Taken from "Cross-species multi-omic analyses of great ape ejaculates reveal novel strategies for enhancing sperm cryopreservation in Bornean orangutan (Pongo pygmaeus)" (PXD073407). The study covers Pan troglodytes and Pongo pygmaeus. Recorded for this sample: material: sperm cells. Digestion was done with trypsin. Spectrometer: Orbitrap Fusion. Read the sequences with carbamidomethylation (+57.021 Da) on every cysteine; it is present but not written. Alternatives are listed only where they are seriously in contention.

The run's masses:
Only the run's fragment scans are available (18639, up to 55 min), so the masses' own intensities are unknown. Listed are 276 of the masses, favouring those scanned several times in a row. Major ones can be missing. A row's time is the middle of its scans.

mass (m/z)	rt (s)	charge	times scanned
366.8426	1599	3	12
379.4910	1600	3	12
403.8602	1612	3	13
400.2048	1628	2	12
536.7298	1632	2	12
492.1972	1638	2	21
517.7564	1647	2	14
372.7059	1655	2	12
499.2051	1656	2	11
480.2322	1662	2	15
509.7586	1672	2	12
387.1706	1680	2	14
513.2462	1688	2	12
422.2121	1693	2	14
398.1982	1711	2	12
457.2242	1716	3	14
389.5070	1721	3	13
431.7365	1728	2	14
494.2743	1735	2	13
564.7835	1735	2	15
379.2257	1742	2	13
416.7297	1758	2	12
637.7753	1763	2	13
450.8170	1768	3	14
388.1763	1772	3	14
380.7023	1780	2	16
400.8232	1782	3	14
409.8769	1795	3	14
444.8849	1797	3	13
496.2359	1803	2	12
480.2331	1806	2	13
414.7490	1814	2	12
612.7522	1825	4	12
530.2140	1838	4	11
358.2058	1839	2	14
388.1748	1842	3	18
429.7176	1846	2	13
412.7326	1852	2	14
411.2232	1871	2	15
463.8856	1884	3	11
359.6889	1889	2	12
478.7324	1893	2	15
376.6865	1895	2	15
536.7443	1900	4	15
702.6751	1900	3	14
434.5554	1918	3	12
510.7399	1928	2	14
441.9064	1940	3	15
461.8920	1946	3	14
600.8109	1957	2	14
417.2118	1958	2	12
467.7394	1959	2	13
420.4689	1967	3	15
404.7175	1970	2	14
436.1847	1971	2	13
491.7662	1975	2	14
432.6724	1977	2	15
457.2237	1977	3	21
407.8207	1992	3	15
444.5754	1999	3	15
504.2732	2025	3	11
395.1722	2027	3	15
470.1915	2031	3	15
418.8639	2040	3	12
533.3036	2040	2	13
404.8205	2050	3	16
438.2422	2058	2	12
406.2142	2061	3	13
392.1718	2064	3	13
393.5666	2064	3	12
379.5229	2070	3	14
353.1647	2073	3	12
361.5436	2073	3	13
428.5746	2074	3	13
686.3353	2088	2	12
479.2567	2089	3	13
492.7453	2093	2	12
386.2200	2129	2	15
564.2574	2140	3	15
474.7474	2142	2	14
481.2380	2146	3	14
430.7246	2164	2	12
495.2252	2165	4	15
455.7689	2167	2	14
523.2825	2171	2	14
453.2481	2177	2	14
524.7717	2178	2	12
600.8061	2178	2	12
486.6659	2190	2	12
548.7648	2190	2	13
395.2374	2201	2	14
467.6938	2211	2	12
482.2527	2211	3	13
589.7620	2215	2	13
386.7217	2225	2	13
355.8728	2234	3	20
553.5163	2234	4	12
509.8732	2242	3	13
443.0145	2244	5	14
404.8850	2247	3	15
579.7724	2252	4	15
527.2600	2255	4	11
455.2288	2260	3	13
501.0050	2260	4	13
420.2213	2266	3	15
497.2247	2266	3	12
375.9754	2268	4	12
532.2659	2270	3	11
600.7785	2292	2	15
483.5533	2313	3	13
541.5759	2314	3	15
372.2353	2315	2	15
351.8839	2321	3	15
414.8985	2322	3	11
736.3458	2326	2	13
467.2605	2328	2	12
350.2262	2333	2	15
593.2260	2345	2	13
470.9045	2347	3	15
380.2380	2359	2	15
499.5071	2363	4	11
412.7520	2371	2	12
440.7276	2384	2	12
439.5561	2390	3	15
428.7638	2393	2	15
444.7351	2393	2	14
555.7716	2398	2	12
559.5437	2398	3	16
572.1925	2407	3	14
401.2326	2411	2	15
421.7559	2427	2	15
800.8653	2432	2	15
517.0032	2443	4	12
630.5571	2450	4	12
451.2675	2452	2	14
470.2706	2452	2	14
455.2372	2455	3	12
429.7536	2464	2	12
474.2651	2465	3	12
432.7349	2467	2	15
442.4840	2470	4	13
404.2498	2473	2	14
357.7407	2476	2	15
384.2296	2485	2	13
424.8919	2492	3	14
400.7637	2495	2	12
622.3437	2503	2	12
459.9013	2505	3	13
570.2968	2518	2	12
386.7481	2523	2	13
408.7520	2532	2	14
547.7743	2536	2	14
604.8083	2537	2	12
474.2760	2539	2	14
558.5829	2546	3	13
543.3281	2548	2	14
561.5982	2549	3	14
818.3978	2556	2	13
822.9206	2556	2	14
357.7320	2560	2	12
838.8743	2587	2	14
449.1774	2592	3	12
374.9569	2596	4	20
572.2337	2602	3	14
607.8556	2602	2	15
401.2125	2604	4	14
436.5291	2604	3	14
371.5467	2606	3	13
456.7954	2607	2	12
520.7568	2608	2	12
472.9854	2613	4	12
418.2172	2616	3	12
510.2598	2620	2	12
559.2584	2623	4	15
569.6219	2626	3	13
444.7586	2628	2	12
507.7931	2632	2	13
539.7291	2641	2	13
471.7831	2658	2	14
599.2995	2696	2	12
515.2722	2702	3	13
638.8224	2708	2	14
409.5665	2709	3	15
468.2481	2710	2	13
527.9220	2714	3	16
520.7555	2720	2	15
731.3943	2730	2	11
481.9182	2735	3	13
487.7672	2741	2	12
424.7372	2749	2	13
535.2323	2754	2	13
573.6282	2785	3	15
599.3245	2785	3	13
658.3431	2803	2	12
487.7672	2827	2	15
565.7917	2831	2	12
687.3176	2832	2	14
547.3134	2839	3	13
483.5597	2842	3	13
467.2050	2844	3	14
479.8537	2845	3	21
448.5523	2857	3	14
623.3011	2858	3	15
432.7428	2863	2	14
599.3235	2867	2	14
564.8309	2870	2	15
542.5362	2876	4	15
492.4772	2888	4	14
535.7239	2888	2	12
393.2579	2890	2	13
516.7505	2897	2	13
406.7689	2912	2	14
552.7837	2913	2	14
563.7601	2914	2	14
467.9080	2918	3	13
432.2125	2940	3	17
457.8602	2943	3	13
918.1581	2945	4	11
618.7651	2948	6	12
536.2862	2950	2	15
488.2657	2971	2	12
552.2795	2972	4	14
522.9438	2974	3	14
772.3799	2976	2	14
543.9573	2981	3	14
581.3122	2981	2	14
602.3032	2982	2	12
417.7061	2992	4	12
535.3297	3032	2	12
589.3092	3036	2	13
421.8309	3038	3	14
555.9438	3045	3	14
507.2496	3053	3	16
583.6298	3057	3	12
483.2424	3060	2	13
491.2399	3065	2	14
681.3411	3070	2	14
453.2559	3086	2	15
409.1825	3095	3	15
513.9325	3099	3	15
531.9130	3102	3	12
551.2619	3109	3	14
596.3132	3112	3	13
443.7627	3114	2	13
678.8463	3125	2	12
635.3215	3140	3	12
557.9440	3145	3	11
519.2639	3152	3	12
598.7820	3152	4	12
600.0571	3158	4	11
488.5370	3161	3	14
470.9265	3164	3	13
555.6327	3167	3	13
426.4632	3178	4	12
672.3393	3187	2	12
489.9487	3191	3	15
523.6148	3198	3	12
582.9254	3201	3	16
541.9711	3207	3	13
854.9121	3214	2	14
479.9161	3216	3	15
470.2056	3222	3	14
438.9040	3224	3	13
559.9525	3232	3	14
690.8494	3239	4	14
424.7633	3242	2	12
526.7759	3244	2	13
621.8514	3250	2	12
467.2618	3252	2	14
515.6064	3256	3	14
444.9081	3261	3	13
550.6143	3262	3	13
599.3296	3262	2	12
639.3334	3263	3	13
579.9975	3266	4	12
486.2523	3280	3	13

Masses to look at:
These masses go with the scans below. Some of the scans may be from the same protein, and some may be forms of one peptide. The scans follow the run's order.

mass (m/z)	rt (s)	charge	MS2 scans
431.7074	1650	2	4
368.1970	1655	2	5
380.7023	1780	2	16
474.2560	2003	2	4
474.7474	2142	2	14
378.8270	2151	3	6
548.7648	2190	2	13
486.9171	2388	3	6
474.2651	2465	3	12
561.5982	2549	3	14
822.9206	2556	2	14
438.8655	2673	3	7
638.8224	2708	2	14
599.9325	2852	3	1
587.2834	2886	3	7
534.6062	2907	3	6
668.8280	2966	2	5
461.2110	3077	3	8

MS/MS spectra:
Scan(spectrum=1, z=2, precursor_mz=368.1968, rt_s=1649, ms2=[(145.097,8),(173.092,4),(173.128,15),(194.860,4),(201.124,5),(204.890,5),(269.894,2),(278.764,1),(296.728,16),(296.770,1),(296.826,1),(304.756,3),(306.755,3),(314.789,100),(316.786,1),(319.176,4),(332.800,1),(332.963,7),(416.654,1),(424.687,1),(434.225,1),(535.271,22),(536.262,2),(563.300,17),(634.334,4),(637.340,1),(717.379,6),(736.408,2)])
Fragment matches:
| m/z | ion |
|---|---|
| 145.10 | a2 |
| 173.09 | b2 |
| 563.30 | y5 |
| 634.33 | y6 |
Suggested sequence: TASELSK (confidence 90%)
Source protein: Outer dense fiber protein 2 (G2HJV1)

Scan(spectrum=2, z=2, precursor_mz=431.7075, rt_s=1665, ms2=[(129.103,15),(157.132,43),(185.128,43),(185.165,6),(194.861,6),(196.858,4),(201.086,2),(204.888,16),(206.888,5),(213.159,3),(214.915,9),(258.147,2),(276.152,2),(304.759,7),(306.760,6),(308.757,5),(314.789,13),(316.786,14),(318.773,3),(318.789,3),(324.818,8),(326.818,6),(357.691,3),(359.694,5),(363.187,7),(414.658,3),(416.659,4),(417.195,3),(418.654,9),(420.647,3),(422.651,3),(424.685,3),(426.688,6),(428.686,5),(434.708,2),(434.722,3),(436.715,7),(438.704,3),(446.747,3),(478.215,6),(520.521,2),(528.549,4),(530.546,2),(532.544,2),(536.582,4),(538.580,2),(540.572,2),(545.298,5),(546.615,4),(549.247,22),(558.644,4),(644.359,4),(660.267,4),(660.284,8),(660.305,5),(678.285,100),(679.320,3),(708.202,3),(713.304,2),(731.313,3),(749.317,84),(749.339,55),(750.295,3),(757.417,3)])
Fragment matches:
| m/z | ion |
|---|---|
| 129.10 | y1-H2O |
| 157.13 | a2 |
| 185.13 | b2 |
| 201.09 | int(AE) |
| 258.15 | y2-H2O |
| 276.15 | y2 |
| 363.19 | y3 |
| 478.22 | y4 |
| 549.25 | y5 |
| 660.28 | y6-H2O |
| 678.29 | y6 |
| 731.31 | y7-H2O |
| 749.34 | y7 |
Suggested sequence: LAEADSEK (confidence 99%)
Source protein: Outer dense fiber protein 2 (G2HJV1)

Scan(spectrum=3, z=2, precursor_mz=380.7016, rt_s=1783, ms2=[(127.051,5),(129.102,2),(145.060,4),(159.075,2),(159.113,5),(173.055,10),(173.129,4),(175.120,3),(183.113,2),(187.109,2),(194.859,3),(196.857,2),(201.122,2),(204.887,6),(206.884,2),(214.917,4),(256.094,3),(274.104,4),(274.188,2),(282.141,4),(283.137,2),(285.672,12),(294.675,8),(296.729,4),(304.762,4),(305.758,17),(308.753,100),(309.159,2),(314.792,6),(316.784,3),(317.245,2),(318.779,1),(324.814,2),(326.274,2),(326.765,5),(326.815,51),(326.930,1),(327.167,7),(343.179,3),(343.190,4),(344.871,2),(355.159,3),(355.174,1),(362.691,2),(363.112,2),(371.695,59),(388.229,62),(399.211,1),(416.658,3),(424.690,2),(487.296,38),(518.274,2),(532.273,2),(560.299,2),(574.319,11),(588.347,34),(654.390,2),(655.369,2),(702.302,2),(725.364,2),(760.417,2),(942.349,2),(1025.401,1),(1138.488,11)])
Fragment matches:
| m/z | ion |
|---|---|
| 145.06 | a2 |
| 173.06 | b2 |
| 173.13 | int(TV-CO) |
| 175.12 | y1 |
| 183.11 | int(TV-H2O) |
| 201.12 | int(TV) |
| 256.09 | b3-H2O |
| 274.10 | b3 |
| 274.19 | y2 |
| 285.67 | y5-H2O²⁺ |
| 294.68 | y5²⁺ |
| 343.19 | y6-H2O²⁺ |
| 355.16 | b4-H2O |
| 371.70 | precursor-H2O²⁺ |
| 388.23 | y3 |
| 487.30 | y4 |
| 588.35 | y5 |
Suggested sequence: GDTVNVR (confidence 90%)
Source protein: Outer dense fiber protein 2 (G2HJV1)

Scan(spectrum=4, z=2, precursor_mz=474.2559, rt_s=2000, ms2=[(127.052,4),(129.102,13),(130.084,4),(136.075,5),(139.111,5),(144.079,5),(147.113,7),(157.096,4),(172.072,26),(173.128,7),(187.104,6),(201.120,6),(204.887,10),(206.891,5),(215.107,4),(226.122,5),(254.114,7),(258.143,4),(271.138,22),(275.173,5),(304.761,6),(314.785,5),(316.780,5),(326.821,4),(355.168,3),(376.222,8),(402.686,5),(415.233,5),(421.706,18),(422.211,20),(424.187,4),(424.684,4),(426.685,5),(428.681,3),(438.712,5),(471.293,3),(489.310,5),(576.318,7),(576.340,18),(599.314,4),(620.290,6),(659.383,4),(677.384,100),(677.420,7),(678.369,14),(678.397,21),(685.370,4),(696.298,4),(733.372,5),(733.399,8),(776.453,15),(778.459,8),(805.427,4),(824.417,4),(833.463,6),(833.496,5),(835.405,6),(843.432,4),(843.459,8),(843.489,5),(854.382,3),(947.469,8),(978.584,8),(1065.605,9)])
Fragment matches:
| m/z | ion |
|---|---|
| 129.10 | y1-H2O |
| 130.08 | y1-NH3 |
| 144.08 | a2 |
| 147.11 | y1 |
| 157.10 | int(GV) |
| 172.07 | b2 |
| 254.11 | b3-NH3 |
| 258.14 | y2-NH3 |
| 271.14 | b3 |
| 275.17 | y2 |
| 355.17 | b4-NH3 |
| 376.22 | y3 |
| 471.29 | y4-H2O |
| 489.31 | y4 |
| 576.34 | y5 |
| 659.38 | y6-H2O |
| 677.38 | y6 |
| 776.45 | y7 |
| 833.46 | y8 |
Suggested sequence: NGVTSLTQK (confidence 99%)
Source protein: Outer dense fiber protein 2 (G2HJV1)

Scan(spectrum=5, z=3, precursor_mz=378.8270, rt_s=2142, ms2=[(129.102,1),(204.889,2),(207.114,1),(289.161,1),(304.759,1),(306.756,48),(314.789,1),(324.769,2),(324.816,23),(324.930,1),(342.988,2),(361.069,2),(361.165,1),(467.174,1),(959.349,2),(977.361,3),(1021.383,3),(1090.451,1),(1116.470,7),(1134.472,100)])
Fragment matches: -
Suggested sequence: no confident match

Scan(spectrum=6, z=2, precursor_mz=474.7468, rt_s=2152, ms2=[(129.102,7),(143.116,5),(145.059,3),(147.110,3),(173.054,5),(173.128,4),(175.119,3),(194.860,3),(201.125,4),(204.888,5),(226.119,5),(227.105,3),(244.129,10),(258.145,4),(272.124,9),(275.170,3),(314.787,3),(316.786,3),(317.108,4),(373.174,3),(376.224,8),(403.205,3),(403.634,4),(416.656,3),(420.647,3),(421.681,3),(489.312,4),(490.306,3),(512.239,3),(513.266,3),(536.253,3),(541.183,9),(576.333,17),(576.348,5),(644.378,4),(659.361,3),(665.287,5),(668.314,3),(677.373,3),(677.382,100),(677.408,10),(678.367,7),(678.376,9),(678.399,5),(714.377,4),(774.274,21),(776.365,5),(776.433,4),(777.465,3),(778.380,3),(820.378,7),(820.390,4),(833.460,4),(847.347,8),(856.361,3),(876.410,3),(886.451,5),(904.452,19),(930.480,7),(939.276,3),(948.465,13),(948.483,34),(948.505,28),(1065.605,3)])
Against scan 4, the neutral mass is about 0.98 Da heavier. The peaks in common include scan 4's y2, y3, y4, y5, y6 and y8. Moved by the same mass: that scan's b2 to 173.05, b3 to 272.12.
Fragment matches:
| m/z | ion |
|---|---|
| 129.10 | y1-H2O |
| 145.06 | a2 |
| 173.05 | b2 |
| 244.13 | a3 |
| 258.15 | y2-NH3 |
| 272.12 | b3 |
| 275.17 | y2 |
| 373.17 | b4 |
| 376.22 | y3 |
| 489.31 | y4 |
| 576.33 | y5 |
| 659.36 | y6-H2O |
| 677.38 | y6 |
| 833.46 | y8 |
Suggested sequence: N(+0.98)GVTSLTQK (confidence 90%)
Source protein: Outer dense fiber protein 2 (G2HJV1)

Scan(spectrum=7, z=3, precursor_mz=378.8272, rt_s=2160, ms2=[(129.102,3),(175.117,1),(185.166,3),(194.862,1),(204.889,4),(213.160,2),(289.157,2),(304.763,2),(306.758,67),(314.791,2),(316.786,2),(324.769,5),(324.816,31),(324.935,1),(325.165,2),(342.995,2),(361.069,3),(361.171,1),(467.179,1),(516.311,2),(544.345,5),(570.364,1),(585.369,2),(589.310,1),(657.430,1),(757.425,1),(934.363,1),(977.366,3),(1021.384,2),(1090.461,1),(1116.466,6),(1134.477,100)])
Fragment matches:
| m/z | ion |
|---|---|
| 175.12 | y1 |
| 289.16 | y2 |
| 934.36 | y7 |
| 1021.38 | y8 |
| 1134.48 | precursor |
Suggested sequence: LSTFEETNR with a calcium ion in place of two protons (+37.947 Da) (unlocalised) (confidence 40%)
Source protein: Outer dense fiber protein 2 (G2HJV1), if the peptide is right

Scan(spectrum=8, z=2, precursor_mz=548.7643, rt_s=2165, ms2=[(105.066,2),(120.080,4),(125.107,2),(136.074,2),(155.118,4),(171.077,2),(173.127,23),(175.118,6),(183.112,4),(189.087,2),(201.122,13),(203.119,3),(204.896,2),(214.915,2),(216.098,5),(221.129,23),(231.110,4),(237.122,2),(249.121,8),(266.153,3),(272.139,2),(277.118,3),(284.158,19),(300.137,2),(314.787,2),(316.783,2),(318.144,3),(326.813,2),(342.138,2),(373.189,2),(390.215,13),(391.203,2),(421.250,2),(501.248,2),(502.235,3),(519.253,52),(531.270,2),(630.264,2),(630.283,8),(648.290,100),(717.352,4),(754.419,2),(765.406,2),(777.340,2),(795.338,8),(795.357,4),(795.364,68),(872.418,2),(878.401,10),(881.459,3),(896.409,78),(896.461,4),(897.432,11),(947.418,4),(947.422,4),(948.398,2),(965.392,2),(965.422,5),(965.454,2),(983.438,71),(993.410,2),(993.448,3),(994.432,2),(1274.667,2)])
Fragment matches:
| m/z | ion |
|---|---|
| 120.08 | immonium F |
| 171.08 | int(ST-H2O) |
| 173.13 | a2 |
| 175.12 | y1 |
| 183.11 | b2-H2O |
| 189.09 | int(ST) |
| 201.12 | b2 |
| 216.10 | int(TN) |
| 221.13 | int(TF-CO) |
| 231.11 | int(TF-H2O) |
| 249.12 | int(TF) |
| 272.14 | y2-NH3 |
| 277.12 | int(FE) |
| 284.16 | b3-H2O |
| 373.19 | y3-NH3 |
| 390.22 | y3 |
| 501.25 | y4-H2O |
| 502.24 | y4-NH3 |
| 519.25 | y4 |
| 630.28 | y5-H2O |
| 648.29 | y5 |
| 777.34 | y6-H2O |
| 795.36 | y6 |
| 878.40 | y7-H2O |
| 896.41 | y7 |
| 965.42 | y8-H2O |
| 983.44 | y8 |
Suggested sequence: LSTFEETNR (confidence 99%)
Source protein: Outer dense fiber protein 2 (G2HJV1)

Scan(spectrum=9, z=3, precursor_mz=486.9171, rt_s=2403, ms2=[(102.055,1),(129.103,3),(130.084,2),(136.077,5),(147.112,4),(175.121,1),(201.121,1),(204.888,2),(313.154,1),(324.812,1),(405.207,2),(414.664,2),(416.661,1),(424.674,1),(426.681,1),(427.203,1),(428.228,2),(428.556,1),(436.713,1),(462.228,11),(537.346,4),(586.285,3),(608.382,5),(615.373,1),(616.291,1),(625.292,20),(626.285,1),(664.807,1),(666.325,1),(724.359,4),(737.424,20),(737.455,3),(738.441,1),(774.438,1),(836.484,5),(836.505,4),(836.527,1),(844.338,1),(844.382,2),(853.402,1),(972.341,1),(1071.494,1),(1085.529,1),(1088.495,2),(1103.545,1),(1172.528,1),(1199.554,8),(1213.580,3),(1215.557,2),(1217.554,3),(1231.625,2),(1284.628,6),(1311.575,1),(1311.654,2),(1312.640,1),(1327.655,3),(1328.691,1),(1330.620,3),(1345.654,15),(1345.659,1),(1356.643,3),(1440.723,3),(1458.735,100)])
Fragment matches:
| m/z | ion |
|---|---|
| 129.10 | y1-H2O |
| 147.11 | y1 |
| 615.37 | y5 |
| 844.38 | b7 |
| 1071.49 | b9 |
| 1085.53 | y9-H2O |
| 1103.55 | y9 |
| 1199.55 | b10 |
| 1231.63 | y10 |
| 1312.64 | b11 |
| 1327.66 | y11-H2O |
| 1345.66 | y11 |
| 1458.74 | precursor |
Suggested sequence: LNQAHLEVQQLK with a potassium ion in place of a proton (+37.956 Da) (unlocalised) (confidence 40%)
Source protein: Outer dense fiber protein 2 (G2HJV1), if the peptide is right

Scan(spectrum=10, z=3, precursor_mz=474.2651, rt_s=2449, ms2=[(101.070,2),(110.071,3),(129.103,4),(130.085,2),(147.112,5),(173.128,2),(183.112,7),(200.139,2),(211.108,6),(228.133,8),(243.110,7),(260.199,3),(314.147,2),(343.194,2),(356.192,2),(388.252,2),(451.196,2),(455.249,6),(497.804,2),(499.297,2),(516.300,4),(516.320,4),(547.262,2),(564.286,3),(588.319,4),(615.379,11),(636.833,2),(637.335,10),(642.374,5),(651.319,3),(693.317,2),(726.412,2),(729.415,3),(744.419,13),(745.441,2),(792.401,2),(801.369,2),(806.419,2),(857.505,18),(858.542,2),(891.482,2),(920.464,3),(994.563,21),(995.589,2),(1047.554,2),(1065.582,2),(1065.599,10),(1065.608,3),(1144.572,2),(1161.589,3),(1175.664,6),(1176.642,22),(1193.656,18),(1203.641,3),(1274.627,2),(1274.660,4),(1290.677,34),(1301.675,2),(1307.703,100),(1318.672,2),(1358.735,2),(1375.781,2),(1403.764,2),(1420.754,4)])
Fragment matches:
| m/z | ion |
|---|---|
| 101.07 | immonium Q |
| 110.07 | immonium H |
| 129.10 | y1-H2O |
| 130.09 | y1-NH3 |
| 147.11 | y1 |
| 200.14 | a2 |
| 211.11 | b2-NH3 |
| 228.13 | b2 |
| 260.20 | y2 |
| 314.15 | int(NQA) |
| 356.19 | b3 |
| 388.25 | y3 |
| 516.32 | y4 |
| 547.26 | b5-NH3 |
| 564.29 | b5 |
| 588.32 | y10-H2O²⁺ |
| 615.38 | y5 |
| 726.41 | y6-H2O |
| 744.42 | y6 |
| 806.42 | b7 |
| 857.51 | y7 |
| 994.56 | y8 |
| 1065.61 | y9 |
| 1144.57 | b10-NH3 |
| 1161.59 | b10 |
| 1175.66 | y10-H2O |
| 1176.64 | y10-NH3 |
| 1193.66 | y10 |
| 1274.66 | b11 |
| 1290.68 | y11-NH3 |
| 1307.70 | y11 |
Suggested sequence: LNQAHLEVQQLK (confidence 99%)
Source protein: Outer dense fiber protein 2 (G2HJV1)

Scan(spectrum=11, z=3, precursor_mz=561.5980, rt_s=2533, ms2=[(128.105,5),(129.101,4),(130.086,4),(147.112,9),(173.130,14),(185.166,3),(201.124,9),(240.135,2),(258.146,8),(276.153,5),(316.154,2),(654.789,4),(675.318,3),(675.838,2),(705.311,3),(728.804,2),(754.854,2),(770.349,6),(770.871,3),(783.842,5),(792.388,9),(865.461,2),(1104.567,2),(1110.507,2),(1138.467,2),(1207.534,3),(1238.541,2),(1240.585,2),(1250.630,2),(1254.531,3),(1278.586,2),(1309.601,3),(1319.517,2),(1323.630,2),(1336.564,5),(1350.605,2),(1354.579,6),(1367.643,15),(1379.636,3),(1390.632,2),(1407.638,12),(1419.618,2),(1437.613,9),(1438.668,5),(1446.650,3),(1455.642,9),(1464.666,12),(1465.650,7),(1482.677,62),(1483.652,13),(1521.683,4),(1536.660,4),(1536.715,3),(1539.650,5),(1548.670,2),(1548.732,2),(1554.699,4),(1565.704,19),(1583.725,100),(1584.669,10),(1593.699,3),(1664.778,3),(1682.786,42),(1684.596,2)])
Fragment matches: -
Suggested sequence: no peptide assigned

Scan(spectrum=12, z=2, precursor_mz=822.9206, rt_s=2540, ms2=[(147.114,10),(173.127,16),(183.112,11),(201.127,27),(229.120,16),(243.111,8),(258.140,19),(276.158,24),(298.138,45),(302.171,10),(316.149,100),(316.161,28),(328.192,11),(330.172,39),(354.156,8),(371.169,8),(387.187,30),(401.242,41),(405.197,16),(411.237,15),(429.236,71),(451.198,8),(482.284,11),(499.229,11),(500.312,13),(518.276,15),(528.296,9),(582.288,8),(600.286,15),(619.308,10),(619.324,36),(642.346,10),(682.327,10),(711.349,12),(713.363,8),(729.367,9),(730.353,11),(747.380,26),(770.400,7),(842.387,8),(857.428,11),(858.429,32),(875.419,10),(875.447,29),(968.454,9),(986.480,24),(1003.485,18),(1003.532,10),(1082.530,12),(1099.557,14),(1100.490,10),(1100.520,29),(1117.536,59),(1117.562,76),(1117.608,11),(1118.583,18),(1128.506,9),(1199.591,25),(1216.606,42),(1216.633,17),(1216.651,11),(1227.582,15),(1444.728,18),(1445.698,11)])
Fragment matches:
| m/z | ion |
|---|---|
| 147.11 | y1 |
| 173.13 | a2 |
| 183.11 | b2-H2O |
| 201.13 | b2 |
| 229.12 | int(DL) |
| 258.14 | y2-H2O |
| 276.16 | y2 |
| 298.14 | b3-H2O |
| 316.15 | b3 |
| 387.19 | y3-H2O |
| 405.20 | y3 |
| 429.24 | b4 |
| 518.28 | y4 |
| 528.30 | b5 |
| 619.32 | y5 |
| 642.35 | b6 |
| 729.37 | y6-H2O |
| 730.35 | y6-NH3 |
| 747.38 | y6 |
| 770.40 | b7 |
| 857.43 | y7-H2O |
| 858.43 | y7-NH3 |
| 875.45 | y7 |
| 986.48 | y8-NH3 |
| 1099.56 | y9-H2O |
| 1100.52 | y9-NH3 |
| 1117.54 | y9 |
| 1199.59 | y10-NH3 |
| 1216.61 | y10 |
| 1444.73 | y12 |
Suggested sequence: VTDLVNQQQTLEEK (confidence 99%)
Source protein: Outer dense fiber protein 2 (G2HJV1)

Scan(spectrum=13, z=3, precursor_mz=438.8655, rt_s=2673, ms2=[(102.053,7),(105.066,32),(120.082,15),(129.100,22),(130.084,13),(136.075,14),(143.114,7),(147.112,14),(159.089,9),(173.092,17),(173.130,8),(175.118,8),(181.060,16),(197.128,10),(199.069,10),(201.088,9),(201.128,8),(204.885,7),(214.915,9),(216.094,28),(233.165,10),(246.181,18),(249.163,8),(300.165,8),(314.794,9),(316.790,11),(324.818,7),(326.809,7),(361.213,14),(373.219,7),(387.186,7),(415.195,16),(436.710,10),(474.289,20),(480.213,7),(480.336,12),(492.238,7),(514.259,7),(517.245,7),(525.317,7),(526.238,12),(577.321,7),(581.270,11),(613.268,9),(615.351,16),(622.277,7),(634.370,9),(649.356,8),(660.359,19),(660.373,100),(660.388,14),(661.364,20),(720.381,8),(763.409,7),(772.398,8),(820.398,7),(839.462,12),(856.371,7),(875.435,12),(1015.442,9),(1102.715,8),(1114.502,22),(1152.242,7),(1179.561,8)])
Fragment matches:
| m/z | ion |
|---|---|
| 102.05 | immonium E |
| 130.08 | y1-NH3 |
| 147.11 | y1 |
| 173.09 | a2 |
| 201.09 | b2 |
| 613.27 | y10-H2O²⁺ |
| 622.28 | y10²⁺ |
| 1015.44 | y8 |
| 1114.50 | y9 |
Suggested sequence: AEVEAIM(+15.99)EQLK with a calcium ion in place of two protons (+37.947 Da) (unlocalised) (confidence 35%)
Source protein: Outer dense fiber protein 2 (G2HJV1), if the peptide is right

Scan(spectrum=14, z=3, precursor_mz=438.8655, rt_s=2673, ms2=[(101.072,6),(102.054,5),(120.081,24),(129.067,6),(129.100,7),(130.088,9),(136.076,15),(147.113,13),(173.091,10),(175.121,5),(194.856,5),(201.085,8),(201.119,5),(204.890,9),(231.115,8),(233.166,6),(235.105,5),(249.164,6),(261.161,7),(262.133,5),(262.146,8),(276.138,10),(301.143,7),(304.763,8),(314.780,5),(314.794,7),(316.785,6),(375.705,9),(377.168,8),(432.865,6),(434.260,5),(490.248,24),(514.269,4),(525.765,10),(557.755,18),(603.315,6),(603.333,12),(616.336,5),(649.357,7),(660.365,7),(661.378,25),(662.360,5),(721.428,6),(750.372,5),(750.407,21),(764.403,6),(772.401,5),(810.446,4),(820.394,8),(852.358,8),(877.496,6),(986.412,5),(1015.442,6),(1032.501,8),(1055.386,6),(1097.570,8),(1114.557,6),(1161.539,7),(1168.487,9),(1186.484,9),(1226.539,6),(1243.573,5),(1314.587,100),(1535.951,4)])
Fragment matches:
| m/z | ion |
|---|---|
| 101.07 | immonium Q |
| 102.05 | immonium E |
| 129.10 | y1-H2O |
| 130.09 | y1-NH3 |
| 147.11 | y1 |
| 173.09 | a2 |
| 201.09 | b2 |
| 432.87 | precursor-H2O³⁺ |
| 557.76 | y9²⁺ |
| 1015.44 | y8 |
| 1055.39 | b9 |
| 1168.49 | b10 |
| 1226.54 | y10-NH3 |
| 1243.57 | y10 |
| 1314.59 | precursor |
Suggested sequence: AEVEAIM(+15.99)EQLK plus a calcium ion in place of two protons (+37.947 Da), site not determined (confidence 90%)
Source protein: Outer dense fiber protein 2 (G2HJV1)

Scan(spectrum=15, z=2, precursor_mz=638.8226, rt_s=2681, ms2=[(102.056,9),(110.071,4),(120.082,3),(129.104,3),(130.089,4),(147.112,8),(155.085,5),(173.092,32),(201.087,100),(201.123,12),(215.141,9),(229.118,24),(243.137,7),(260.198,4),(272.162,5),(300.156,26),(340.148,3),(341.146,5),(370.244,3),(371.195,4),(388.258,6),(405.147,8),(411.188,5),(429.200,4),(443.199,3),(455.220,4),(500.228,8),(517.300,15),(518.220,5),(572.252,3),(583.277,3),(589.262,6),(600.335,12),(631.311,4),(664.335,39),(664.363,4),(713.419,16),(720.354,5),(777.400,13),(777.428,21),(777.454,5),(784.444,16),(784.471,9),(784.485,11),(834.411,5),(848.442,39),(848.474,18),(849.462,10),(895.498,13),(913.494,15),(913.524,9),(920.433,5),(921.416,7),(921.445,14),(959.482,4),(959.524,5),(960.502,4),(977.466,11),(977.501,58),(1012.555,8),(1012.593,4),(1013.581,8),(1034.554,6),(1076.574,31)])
Relative to scan 14, the neutral mass is about 37.94 Da lighter. The peaks in common include that scan's b2 and y1. Shifted by that mass: that scan's y8 to 977.50.
Fragment matches:
| m/z | ion |
|---|---|
| 102.06 | immonium E |
| 129.10 | y1-H2O |
| 147.11 | y1 |
| 173.09 | a2 |
| 201.09 | b2 |
| 201.12 | int(EV-CO) |
| 229.12 | int(EV) |
| 260.20 | y2 |
| 272.16 | a3 |
| 300.16 | b3 |
| 370.24 | y3-H2O |
| 371.20 | int(EQL) |
| 388.26 | y3 |
| 405.15 | int(M(+15.99)EQ) |
| 411.19 | b4-H2O |
| 429.20 | b4 |
| 500.23 | b5 |
| 517.30 | y4 |
| 600.34 | y5-CH4SO |
| 664.34 | y5 |
| 713.42 | y6-CH4SO |
| 777.43 | y6 |
| 959.48 | y8-H2O |
| 977.50 | y8 |
| 1076.57 | y9 |
Suggested sequence: AEVEAIM(+15.99)EQLK (confidence 99%)
Source protein: Outer dense fiber protein 2 (G2HJV1)

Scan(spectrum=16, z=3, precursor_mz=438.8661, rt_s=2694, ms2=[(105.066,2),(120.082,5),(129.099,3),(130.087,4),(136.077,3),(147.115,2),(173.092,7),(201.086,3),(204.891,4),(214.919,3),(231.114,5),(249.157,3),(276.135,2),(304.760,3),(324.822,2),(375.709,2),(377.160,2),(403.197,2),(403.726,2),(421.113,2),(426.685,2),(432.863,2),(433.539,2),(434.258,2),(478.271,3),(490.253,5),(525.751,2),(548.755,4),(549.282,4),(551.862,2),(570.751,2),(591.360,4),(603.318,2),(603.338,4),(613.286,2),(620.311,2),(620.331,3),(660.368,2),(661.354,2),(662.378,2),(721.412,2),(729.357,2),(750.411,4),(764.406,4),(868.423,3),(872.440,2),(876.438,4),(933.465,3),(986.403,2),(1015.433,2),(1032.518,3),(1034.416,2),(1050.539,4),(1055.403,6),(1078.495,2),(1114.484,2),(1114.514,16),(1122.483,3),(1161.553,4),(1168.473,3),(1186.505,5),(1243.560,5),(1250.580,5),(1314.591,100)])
The same precursor as scan 14 and at about the same time. A modification may sit on another residue here, which would move the fragments between the two sites. Recurring here: that scan's b2, b9, b10, y1, y8 and y10.
Fragment matches:
| m/z | ion |
|---|---|
| 130.09 | y1-NH3 |
| 147.12 | y1 |
| 173.09 | a2 |
| 201.09 | b2 |
| 432.86 | precursor-H2O³⁺ |
| 548.76 | y9-H2O²⁺ |
| 613.29 | y10-H2O²⁺ |
| 1015.43 | y8 |
| 1055.40 | b9 |
| 1114.51 | y9 |
| 1168.47 | b10 |
| 1243.56 | y10 |
| 1314.59 | precursor |
Suggested sequence: AEVEAIM(+15.99)EQLK with a calcium ion in place of two protons (+37.947 Da) (unlocalised) (confidence 90%)
Source protein: Outer dense fiber protein 2 (G2HJV1)

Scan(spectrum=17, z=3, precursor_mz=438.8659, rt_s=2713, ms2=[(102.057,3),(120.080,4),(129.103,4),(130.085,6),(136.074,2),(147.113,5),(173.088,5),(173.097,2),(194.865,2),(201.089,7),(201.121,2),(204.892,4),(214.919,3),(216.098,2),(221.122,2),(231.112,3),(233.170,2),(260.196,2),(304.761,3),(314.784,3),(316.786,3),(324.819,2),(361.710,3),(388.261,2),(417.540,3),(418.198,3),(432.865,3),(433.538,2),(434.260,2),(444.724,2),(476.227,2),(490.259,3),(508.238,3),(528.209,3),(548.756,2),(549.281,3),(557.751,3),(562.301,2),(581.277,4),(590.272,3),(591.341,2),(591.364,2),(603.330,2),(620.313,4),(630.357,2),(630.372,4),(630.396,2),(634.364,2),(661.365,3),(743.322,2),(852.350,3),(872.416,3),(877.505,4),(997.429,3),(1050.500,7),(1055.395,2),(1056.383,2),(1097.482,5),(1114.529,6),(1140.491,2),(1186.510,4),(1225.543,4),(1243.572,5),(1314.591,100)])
The same precursor as scan 16 and at about the same time. A modification may sit on another residue here, which would move the fragments between the two sites. The peaks in common include scan 16's b2, b9, y1, y9 and y10.
Fragment matches:
| m/z | ion |
|---|---|
| 102.06 | immonium E |
| 129.10 | y1-H2O |
| 130.09 | y1-NH3 |
| 147.11 | y1 |
| 201.09 | b2 |
| 260.20 | y2 |
| 388.26 | y3 |
| 417.54 | precursor-CH4SO³⁺ |
| 432.87 | precursor-H2O³⁺ |
| 476.23 | y8-CH4SO²⁺ |
| 508.24 | y8²⁺ |
| 548.76 | y9-H2O²⁺ |
| 557.75 | y9²⁺ |
| 997.43 | y8-H2O |
| 1055.40 | b9 |
| 1097.48 | y9-NH3 |
| 1114.53 | y9 |
| 1225.54 | y10-H2O |
| 1243.57 | y10 |
| 1314.59 | precursor |
Suggested sequence: AEVEAIM(+15.99)EQLK plus a calcium ion in place of two protons (+37.947 Da), site not determined (confidence 90%)
Source protein: Outer dense fiber protein 2 (G2HJV1)

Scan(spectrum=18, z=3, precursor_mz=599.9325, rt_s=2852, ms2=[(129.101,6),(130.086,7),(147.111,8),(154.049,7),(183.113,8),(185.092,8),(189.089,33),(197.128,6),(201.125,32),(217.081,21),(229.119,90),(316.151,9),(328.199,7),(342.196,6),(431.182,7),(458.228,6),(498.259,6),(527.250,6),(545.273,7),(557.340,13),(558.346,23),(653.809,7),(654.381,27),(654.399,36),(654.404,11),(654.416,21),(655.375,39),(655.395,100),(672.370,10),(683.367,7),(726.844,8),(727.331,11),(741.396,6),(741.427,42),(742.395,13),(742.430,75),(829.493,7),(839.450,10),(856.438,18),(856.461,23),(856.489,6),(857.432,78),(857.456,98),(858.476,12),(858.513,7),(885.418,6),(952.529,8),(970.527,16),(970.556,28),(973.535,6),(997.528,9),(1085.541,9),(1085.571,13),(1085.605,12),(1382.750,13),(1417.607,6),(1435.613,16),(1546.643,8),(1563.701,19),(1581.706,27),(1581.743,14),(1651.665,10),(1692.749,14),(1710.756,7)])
Fragment matches:
| m/z | ion |
|---|---|
| 129.10 | y1-H2O |
| 130.09 | y1-NH3 |
| 147.11 | y1 |
| 189.09 | a2 |
| 217.08 | b2 |
| 545.27 | y9²⁺ |
| 726.84 | y12²⁺ |
| 1563.70 | y13-H2O |
| 1581.71 | y13 |
| 1651.67 | b14 |
| 1692.75 | y14-H2O |
| 1710.76 | y14 |
Suggested sequence: SEEYAEQLHVQLADK, carrying a calcium ion in place of two protons (+37.947 Da) at an undetermined site (confidence 30%)
Source protein: Outer dense fiber protein 2 (G2HJV1), if the peptide is right

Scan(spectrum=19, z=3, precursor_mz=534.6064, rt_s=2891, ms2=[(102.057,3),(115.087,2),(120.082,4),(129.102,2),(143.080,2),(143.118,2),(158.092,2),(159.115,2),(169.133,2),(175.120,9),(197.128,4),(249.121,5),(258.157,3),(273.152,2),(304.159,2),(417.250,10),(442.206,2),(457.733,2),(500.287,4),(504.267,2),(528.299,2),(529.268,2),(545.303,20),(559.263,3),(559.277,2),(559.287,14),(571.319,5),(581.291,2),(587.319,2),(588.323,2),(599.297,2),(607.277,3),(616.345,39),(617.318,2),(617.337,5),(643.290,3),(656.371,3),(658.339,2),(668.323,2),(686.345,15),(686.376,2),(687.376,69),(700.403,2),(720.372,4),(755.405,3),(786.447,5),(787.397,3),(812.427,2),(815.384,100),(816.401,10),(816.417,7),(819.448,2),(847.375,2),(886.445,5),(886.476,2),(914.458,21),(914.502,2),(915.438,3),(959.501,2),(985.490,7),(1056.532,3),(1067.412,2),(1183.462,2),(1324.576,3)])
Fragment matches:
| m/z | ion |
|---|---|
| 115.09 | int(AA-CO) |
| 143.08 | int(AA) |
| 158.09 | y1-NH3 |
| 175.12 | y1 |
| 258.16 | b2 |
| 273.15 | y4²⁺ |
| 304.16 | y2 |
| 417.25 | y3 |
| 457.73 | b8²⁺ |
| 500.29 | b4 |
| 545.30 | y4 |
| 571.32 | b5 |
| 607.28 | y11-NH3²⁺ |
| 616.35 | y5 |
| 668.32 | b6-H2O |
| 686.35 | b6 |
| 687.38 | y6 |
| 786.45 | y7 |
| 787.40 | a7 |
| 815.38 | b7 |
| 914.46 | b8 |
| 985.49 | b9 |
| 1056.53 | b10 |
Suggested sequence: TRLEADEVAAQLER picked at isotope +1 (confidence 90%)
Source protein: Outer dense fiber protein 2 (G2HJV1)

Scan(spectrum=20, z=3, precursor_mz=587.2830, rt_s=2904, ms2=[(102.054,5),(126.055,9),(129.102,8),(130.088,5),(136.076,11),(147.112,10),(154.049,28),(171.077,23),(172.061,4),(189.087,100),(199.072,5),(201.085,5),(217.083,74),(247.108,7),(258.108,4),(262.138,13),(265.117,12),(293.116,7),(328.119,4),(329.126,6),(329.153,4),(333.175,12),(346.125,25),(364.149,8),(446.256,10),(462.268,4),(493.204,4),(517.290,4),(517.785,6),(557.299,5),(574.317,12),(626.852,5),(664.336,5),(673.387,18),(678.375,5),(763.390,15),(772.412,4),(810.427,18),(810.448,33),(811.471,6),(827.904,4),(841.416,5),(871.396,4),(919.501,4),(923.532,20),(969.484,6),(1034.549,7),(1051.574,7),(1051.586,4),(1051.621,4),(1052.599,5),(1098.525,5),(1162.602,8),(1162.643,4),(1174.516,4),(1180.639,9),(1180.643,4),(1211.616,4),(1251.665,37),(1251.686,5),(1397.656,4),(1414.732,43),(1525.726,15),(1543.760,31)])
Fragment matches:
| m/z | ion |
|---|---|
| 102.05 | immonium E |
| 129.10 | y1-H2O |
| 130.09 | y1-NH3 |
| 136.08 | immonium Y |
| 147.11 | y1 |
| 189.09 | a2 |
| 199.07 | b2-H2O |
| 201.09 | int(AE) |
| 217.08 | b2 |
| 258.11 | int(EQ) |
| 262.14 | y2 |
| 328.12 | b3-H2O |
| 333.18 | y3 |
| 346.13 | b3 |
| 364.15 | int(EYA) |
| 446.26 | y4 |
| 462.27 | y8²⁺ |
| 517.29 | y9-H2O²⁺ |
| 517.79 | y9-NH3²⁺ |
| 557.30 | y5-NH3 |
| 574.32 | y5 |
| 673.39 | y6 |
| 763.39 | y13-H2O²⁺ |
| 810.45 | y7 |
| 827.90 | y14-H2O²⁺ |
| 923.53 | y8 |
| 1034.55 | y9-NH3 |
| 1051.59 | y9 |
| 1052.60 | y9 iso1 |
| 1162.60 | y10-H2O |
| 1180.64 | y10 |
| 1251.67 | y11 |
| 1414.73 | y12 |
| 1543.76 | y13 |
Suggested sequence: SEEYAEQLHVQLADK (confidence 99%)
Source protein: Outer dense fiber protein 2 (G2HJV1)

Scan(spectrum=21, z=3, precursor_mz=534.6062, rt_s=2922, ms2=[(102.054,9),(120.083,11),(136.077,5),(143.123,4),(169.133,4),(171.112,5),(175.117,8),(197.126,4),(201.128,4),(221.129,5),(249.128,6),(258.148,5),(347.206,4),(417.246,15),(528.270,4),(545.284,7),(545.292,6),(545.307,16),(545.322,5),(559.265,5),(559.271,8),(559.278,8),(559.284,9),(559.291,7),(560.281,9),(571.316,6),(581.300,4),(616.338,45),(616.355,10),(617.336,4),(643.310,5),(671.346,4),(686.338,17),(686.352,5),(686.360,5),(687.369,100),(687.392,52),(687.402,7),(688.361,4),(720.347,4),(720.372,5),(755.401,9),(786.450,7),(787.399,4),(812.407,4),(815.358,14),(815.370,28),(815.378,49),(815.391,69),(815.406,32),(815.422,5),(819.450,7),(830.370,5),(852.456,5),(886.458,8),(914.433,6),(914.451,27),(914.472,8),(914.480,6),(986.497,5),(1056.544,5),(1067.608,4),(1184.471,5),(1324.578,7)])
Fragment matches:
| m/z | ion |
|---|---|
| 102.05 | immonium E |
| 175.12 | y1 |
| 417.25 | y3 |
| 528.27 | precursor-H2O³⁺ |
| 545.31 | y4 |
| 571.32 | b5 |
| 616.34 | y5 |
| 617.34 | y5 iso1 |
| 686.35 | b6 |
| 687.37 | y6 |
| 786.45 | y7 |
| 787.40 | a7 |
| 815.39 | b7 |
| 886.46 | a8 |
| 914.45 | b8 |
| 1056.54 | b10 |
Suggested sequence: TRLEADEVAAQLER picked at isotope +1 (confidence 90%)
Source protein: Outer dense fiber protein 2 (G2HJV1)

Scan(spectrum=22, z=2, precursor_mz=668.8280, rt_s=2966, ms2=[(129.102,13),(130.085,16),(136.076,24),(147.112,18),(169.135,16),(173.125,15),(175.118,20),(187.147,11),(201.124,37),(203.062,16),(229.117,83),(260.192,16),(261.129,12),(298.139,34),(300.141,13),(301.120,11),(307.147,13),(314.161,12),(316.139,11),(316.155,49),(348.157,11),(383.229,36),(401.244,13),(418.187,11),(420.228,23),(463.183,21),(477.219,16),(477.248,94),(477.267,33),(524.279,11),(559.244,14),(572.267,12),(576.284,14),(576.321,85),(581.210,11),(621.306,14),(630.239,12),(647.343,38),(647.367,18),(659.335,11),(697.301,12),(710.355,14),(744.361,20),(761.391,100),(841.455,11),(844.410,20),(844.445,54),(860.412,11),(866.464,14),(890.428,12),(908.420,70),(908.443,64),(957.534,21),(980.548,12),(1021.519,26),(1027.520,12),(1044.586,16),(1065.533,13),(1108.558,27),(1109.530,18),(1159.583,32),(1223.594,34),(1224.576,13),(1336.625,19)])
Fragment matches:
| m/z | ion |
|---|---|
| 129.10 | y1-H2O |
| 130.09 | y1-NH3 |
| 147.11 | y1 |
| 201.12 | a2 |
| 229.12 | b2 |
| 260.19 | y2 |
| 298.14 | b3-H2O |
| 316.16 | b3 |
| 348.16 | int(SLM(+15.99)) |
| 420.23 | y3 |
| 463.18 | int(DSLM(+15.99)) |
| 477.25 | y4 |
| 576.32 | y5 |
| 647.34 | y6 |
| 744.36 | y7-NH3 |
| 761.39 | y7 |
| 860.41 | b8 |
| 908.44 | y8 |
| 1021.52 | y9 |
| 1108.56 | y10 |
| 1159.58 | y11-CH4SO |
| 1223.59 | y11 |
Suggested sequence: IDSLM(+15.99)NAVGCLK (confidence 99%)
Source protein: Outer dense fiber protein 2 (G2HJV1)

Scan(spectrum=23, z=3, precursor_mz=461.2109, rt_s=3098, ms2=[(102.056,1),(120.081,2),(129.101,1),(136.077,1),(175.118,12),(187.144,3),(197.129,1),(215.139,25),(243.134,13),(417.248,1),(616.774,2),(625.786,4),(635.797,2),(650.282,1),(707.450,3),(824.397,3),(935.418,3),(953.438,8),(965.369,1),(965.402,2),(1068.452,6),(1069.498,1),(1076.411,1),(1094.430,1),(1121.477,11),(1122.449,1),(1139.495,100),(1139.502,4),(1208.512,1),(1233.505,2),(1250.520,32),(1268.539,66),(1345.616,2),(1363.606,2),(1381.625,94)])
Fragment matches:
| m/z | ion |
|---|---|
| 102.06 | immonium E |
| 175.12 | y1 |
| 215.14 | a2 |
| 243.13 | b2 |
| 417.25 | y3 |
| 935.42 | y8-H2O |
| 953.44 | y8 |
| 965.40 | b9 |
| 1068.45 | y9 |
| 1121.48 | y10-H2O |
| 1139.50 | y10 |
| 1250.52 | y11-H2O |
| 1268.54 | y11 |
| 1381.63 | precursor |
Suggested sequence: LEADEVAAQLER plus a calcium ion in place of two protons (+37.947 Da), site not determined (confidence 90%)
Source protein: Outer dense fiber protein 2 (G2HJV1)

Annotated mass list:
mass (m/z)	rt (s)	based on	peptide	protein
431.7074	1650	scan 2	LAEADSEK	Outer dense fiber protein 2 (G2HJV1)
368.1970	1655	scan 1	TASELSK	Outer dense fiber protein 2 (G2HJV1)
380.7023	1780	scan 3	GDTVNVR	Outer dense fiber protein 2 (G2HJV1)
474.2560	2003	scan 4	NGVTSLTQK	Outer dense fiber protein 2 (G2HJV1)
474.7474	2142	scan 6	N(+0.98)GVTSLTQK	Outer dense fiber protein 2 (G2HJV1)
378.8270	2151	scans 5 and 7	LSTFEETNR, carrying a calcium ion in place of two protons (+37.947 Da) at an undetermined site (only a guess)	Outer dense fiber protein 2 (G2HJV1), if the peptide is right
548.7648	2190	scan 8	LSTFEETNR	Outer dense fiber protein 2 (G2HJV1)
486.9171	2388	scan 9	LNQAHLEVQQLK and a potassium ion in place of a proton (+37.956 Da), position not fixed by the fragments (only a guess)	Outer dense fiber protein 2 (G2HJV1), if the peptide is right
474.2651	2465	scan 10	LNQAHLEVQQLK	Outer dense fiber protein 2 (G2HJV1)
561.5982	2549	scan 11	unknown	-
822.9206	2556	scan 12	VTDLVNQQQTLEEK	Outer dense fiber protein 2 (G2HJV1)
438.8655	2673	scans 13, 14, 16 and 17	AEVEAIM(+15.99)EQLK + a calcium ion in place of two protons (+37.947 Da) (site open)	Outer dense fiber protein 2 (G2HJV1)
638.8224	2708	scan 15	AEVEAIM(+15.99)EQLK	Outer dense fiber protein 2 (G2HJV1)
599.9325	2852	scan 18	SEEYAEQLHVQLADK, carrying a calcium ion in place of two protons (+37.947 Da) at an undetermined site (only a guess)	Outer dense fiber protein 2 (G2HJV1), if the peptide is right
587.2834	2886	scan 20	SEEYAEQLHVQLADK	Outer dense fiber protein 2 (G2HJV1)
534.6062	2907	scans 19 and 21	TRLEADEVAAQLER picked at isotope +1	Outer dense fiber protein 2 (G2HJV1)
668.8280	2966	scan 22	IDSLM(+15.99)NAVGCLK	Outer dense fiber protein 2 (G2HJV1)
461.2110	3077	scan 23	LEADEVAAQLER and a calcium ion in place of two protons (+37.947 Da), position not fixed by the fragments	Outer dense fiber protein 2 (G2HJV1)

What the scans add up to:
- Scans 1, 2, 3, 4, 6, 8, 10, 12, 14, 15, 16, 17, 19, 20, 21, 22 and 23: 12 peptides of Outer dense fiber protein 2 (G2HJV1). These scans cover residues 18-26, 50-56, 108-119, 241-249, 278-285, 315-321, 360-370, 397-411, 450-463, 503-514 and 534-547 of its 638 residues. Scans 7, 9, 13 and 18 may belong here too.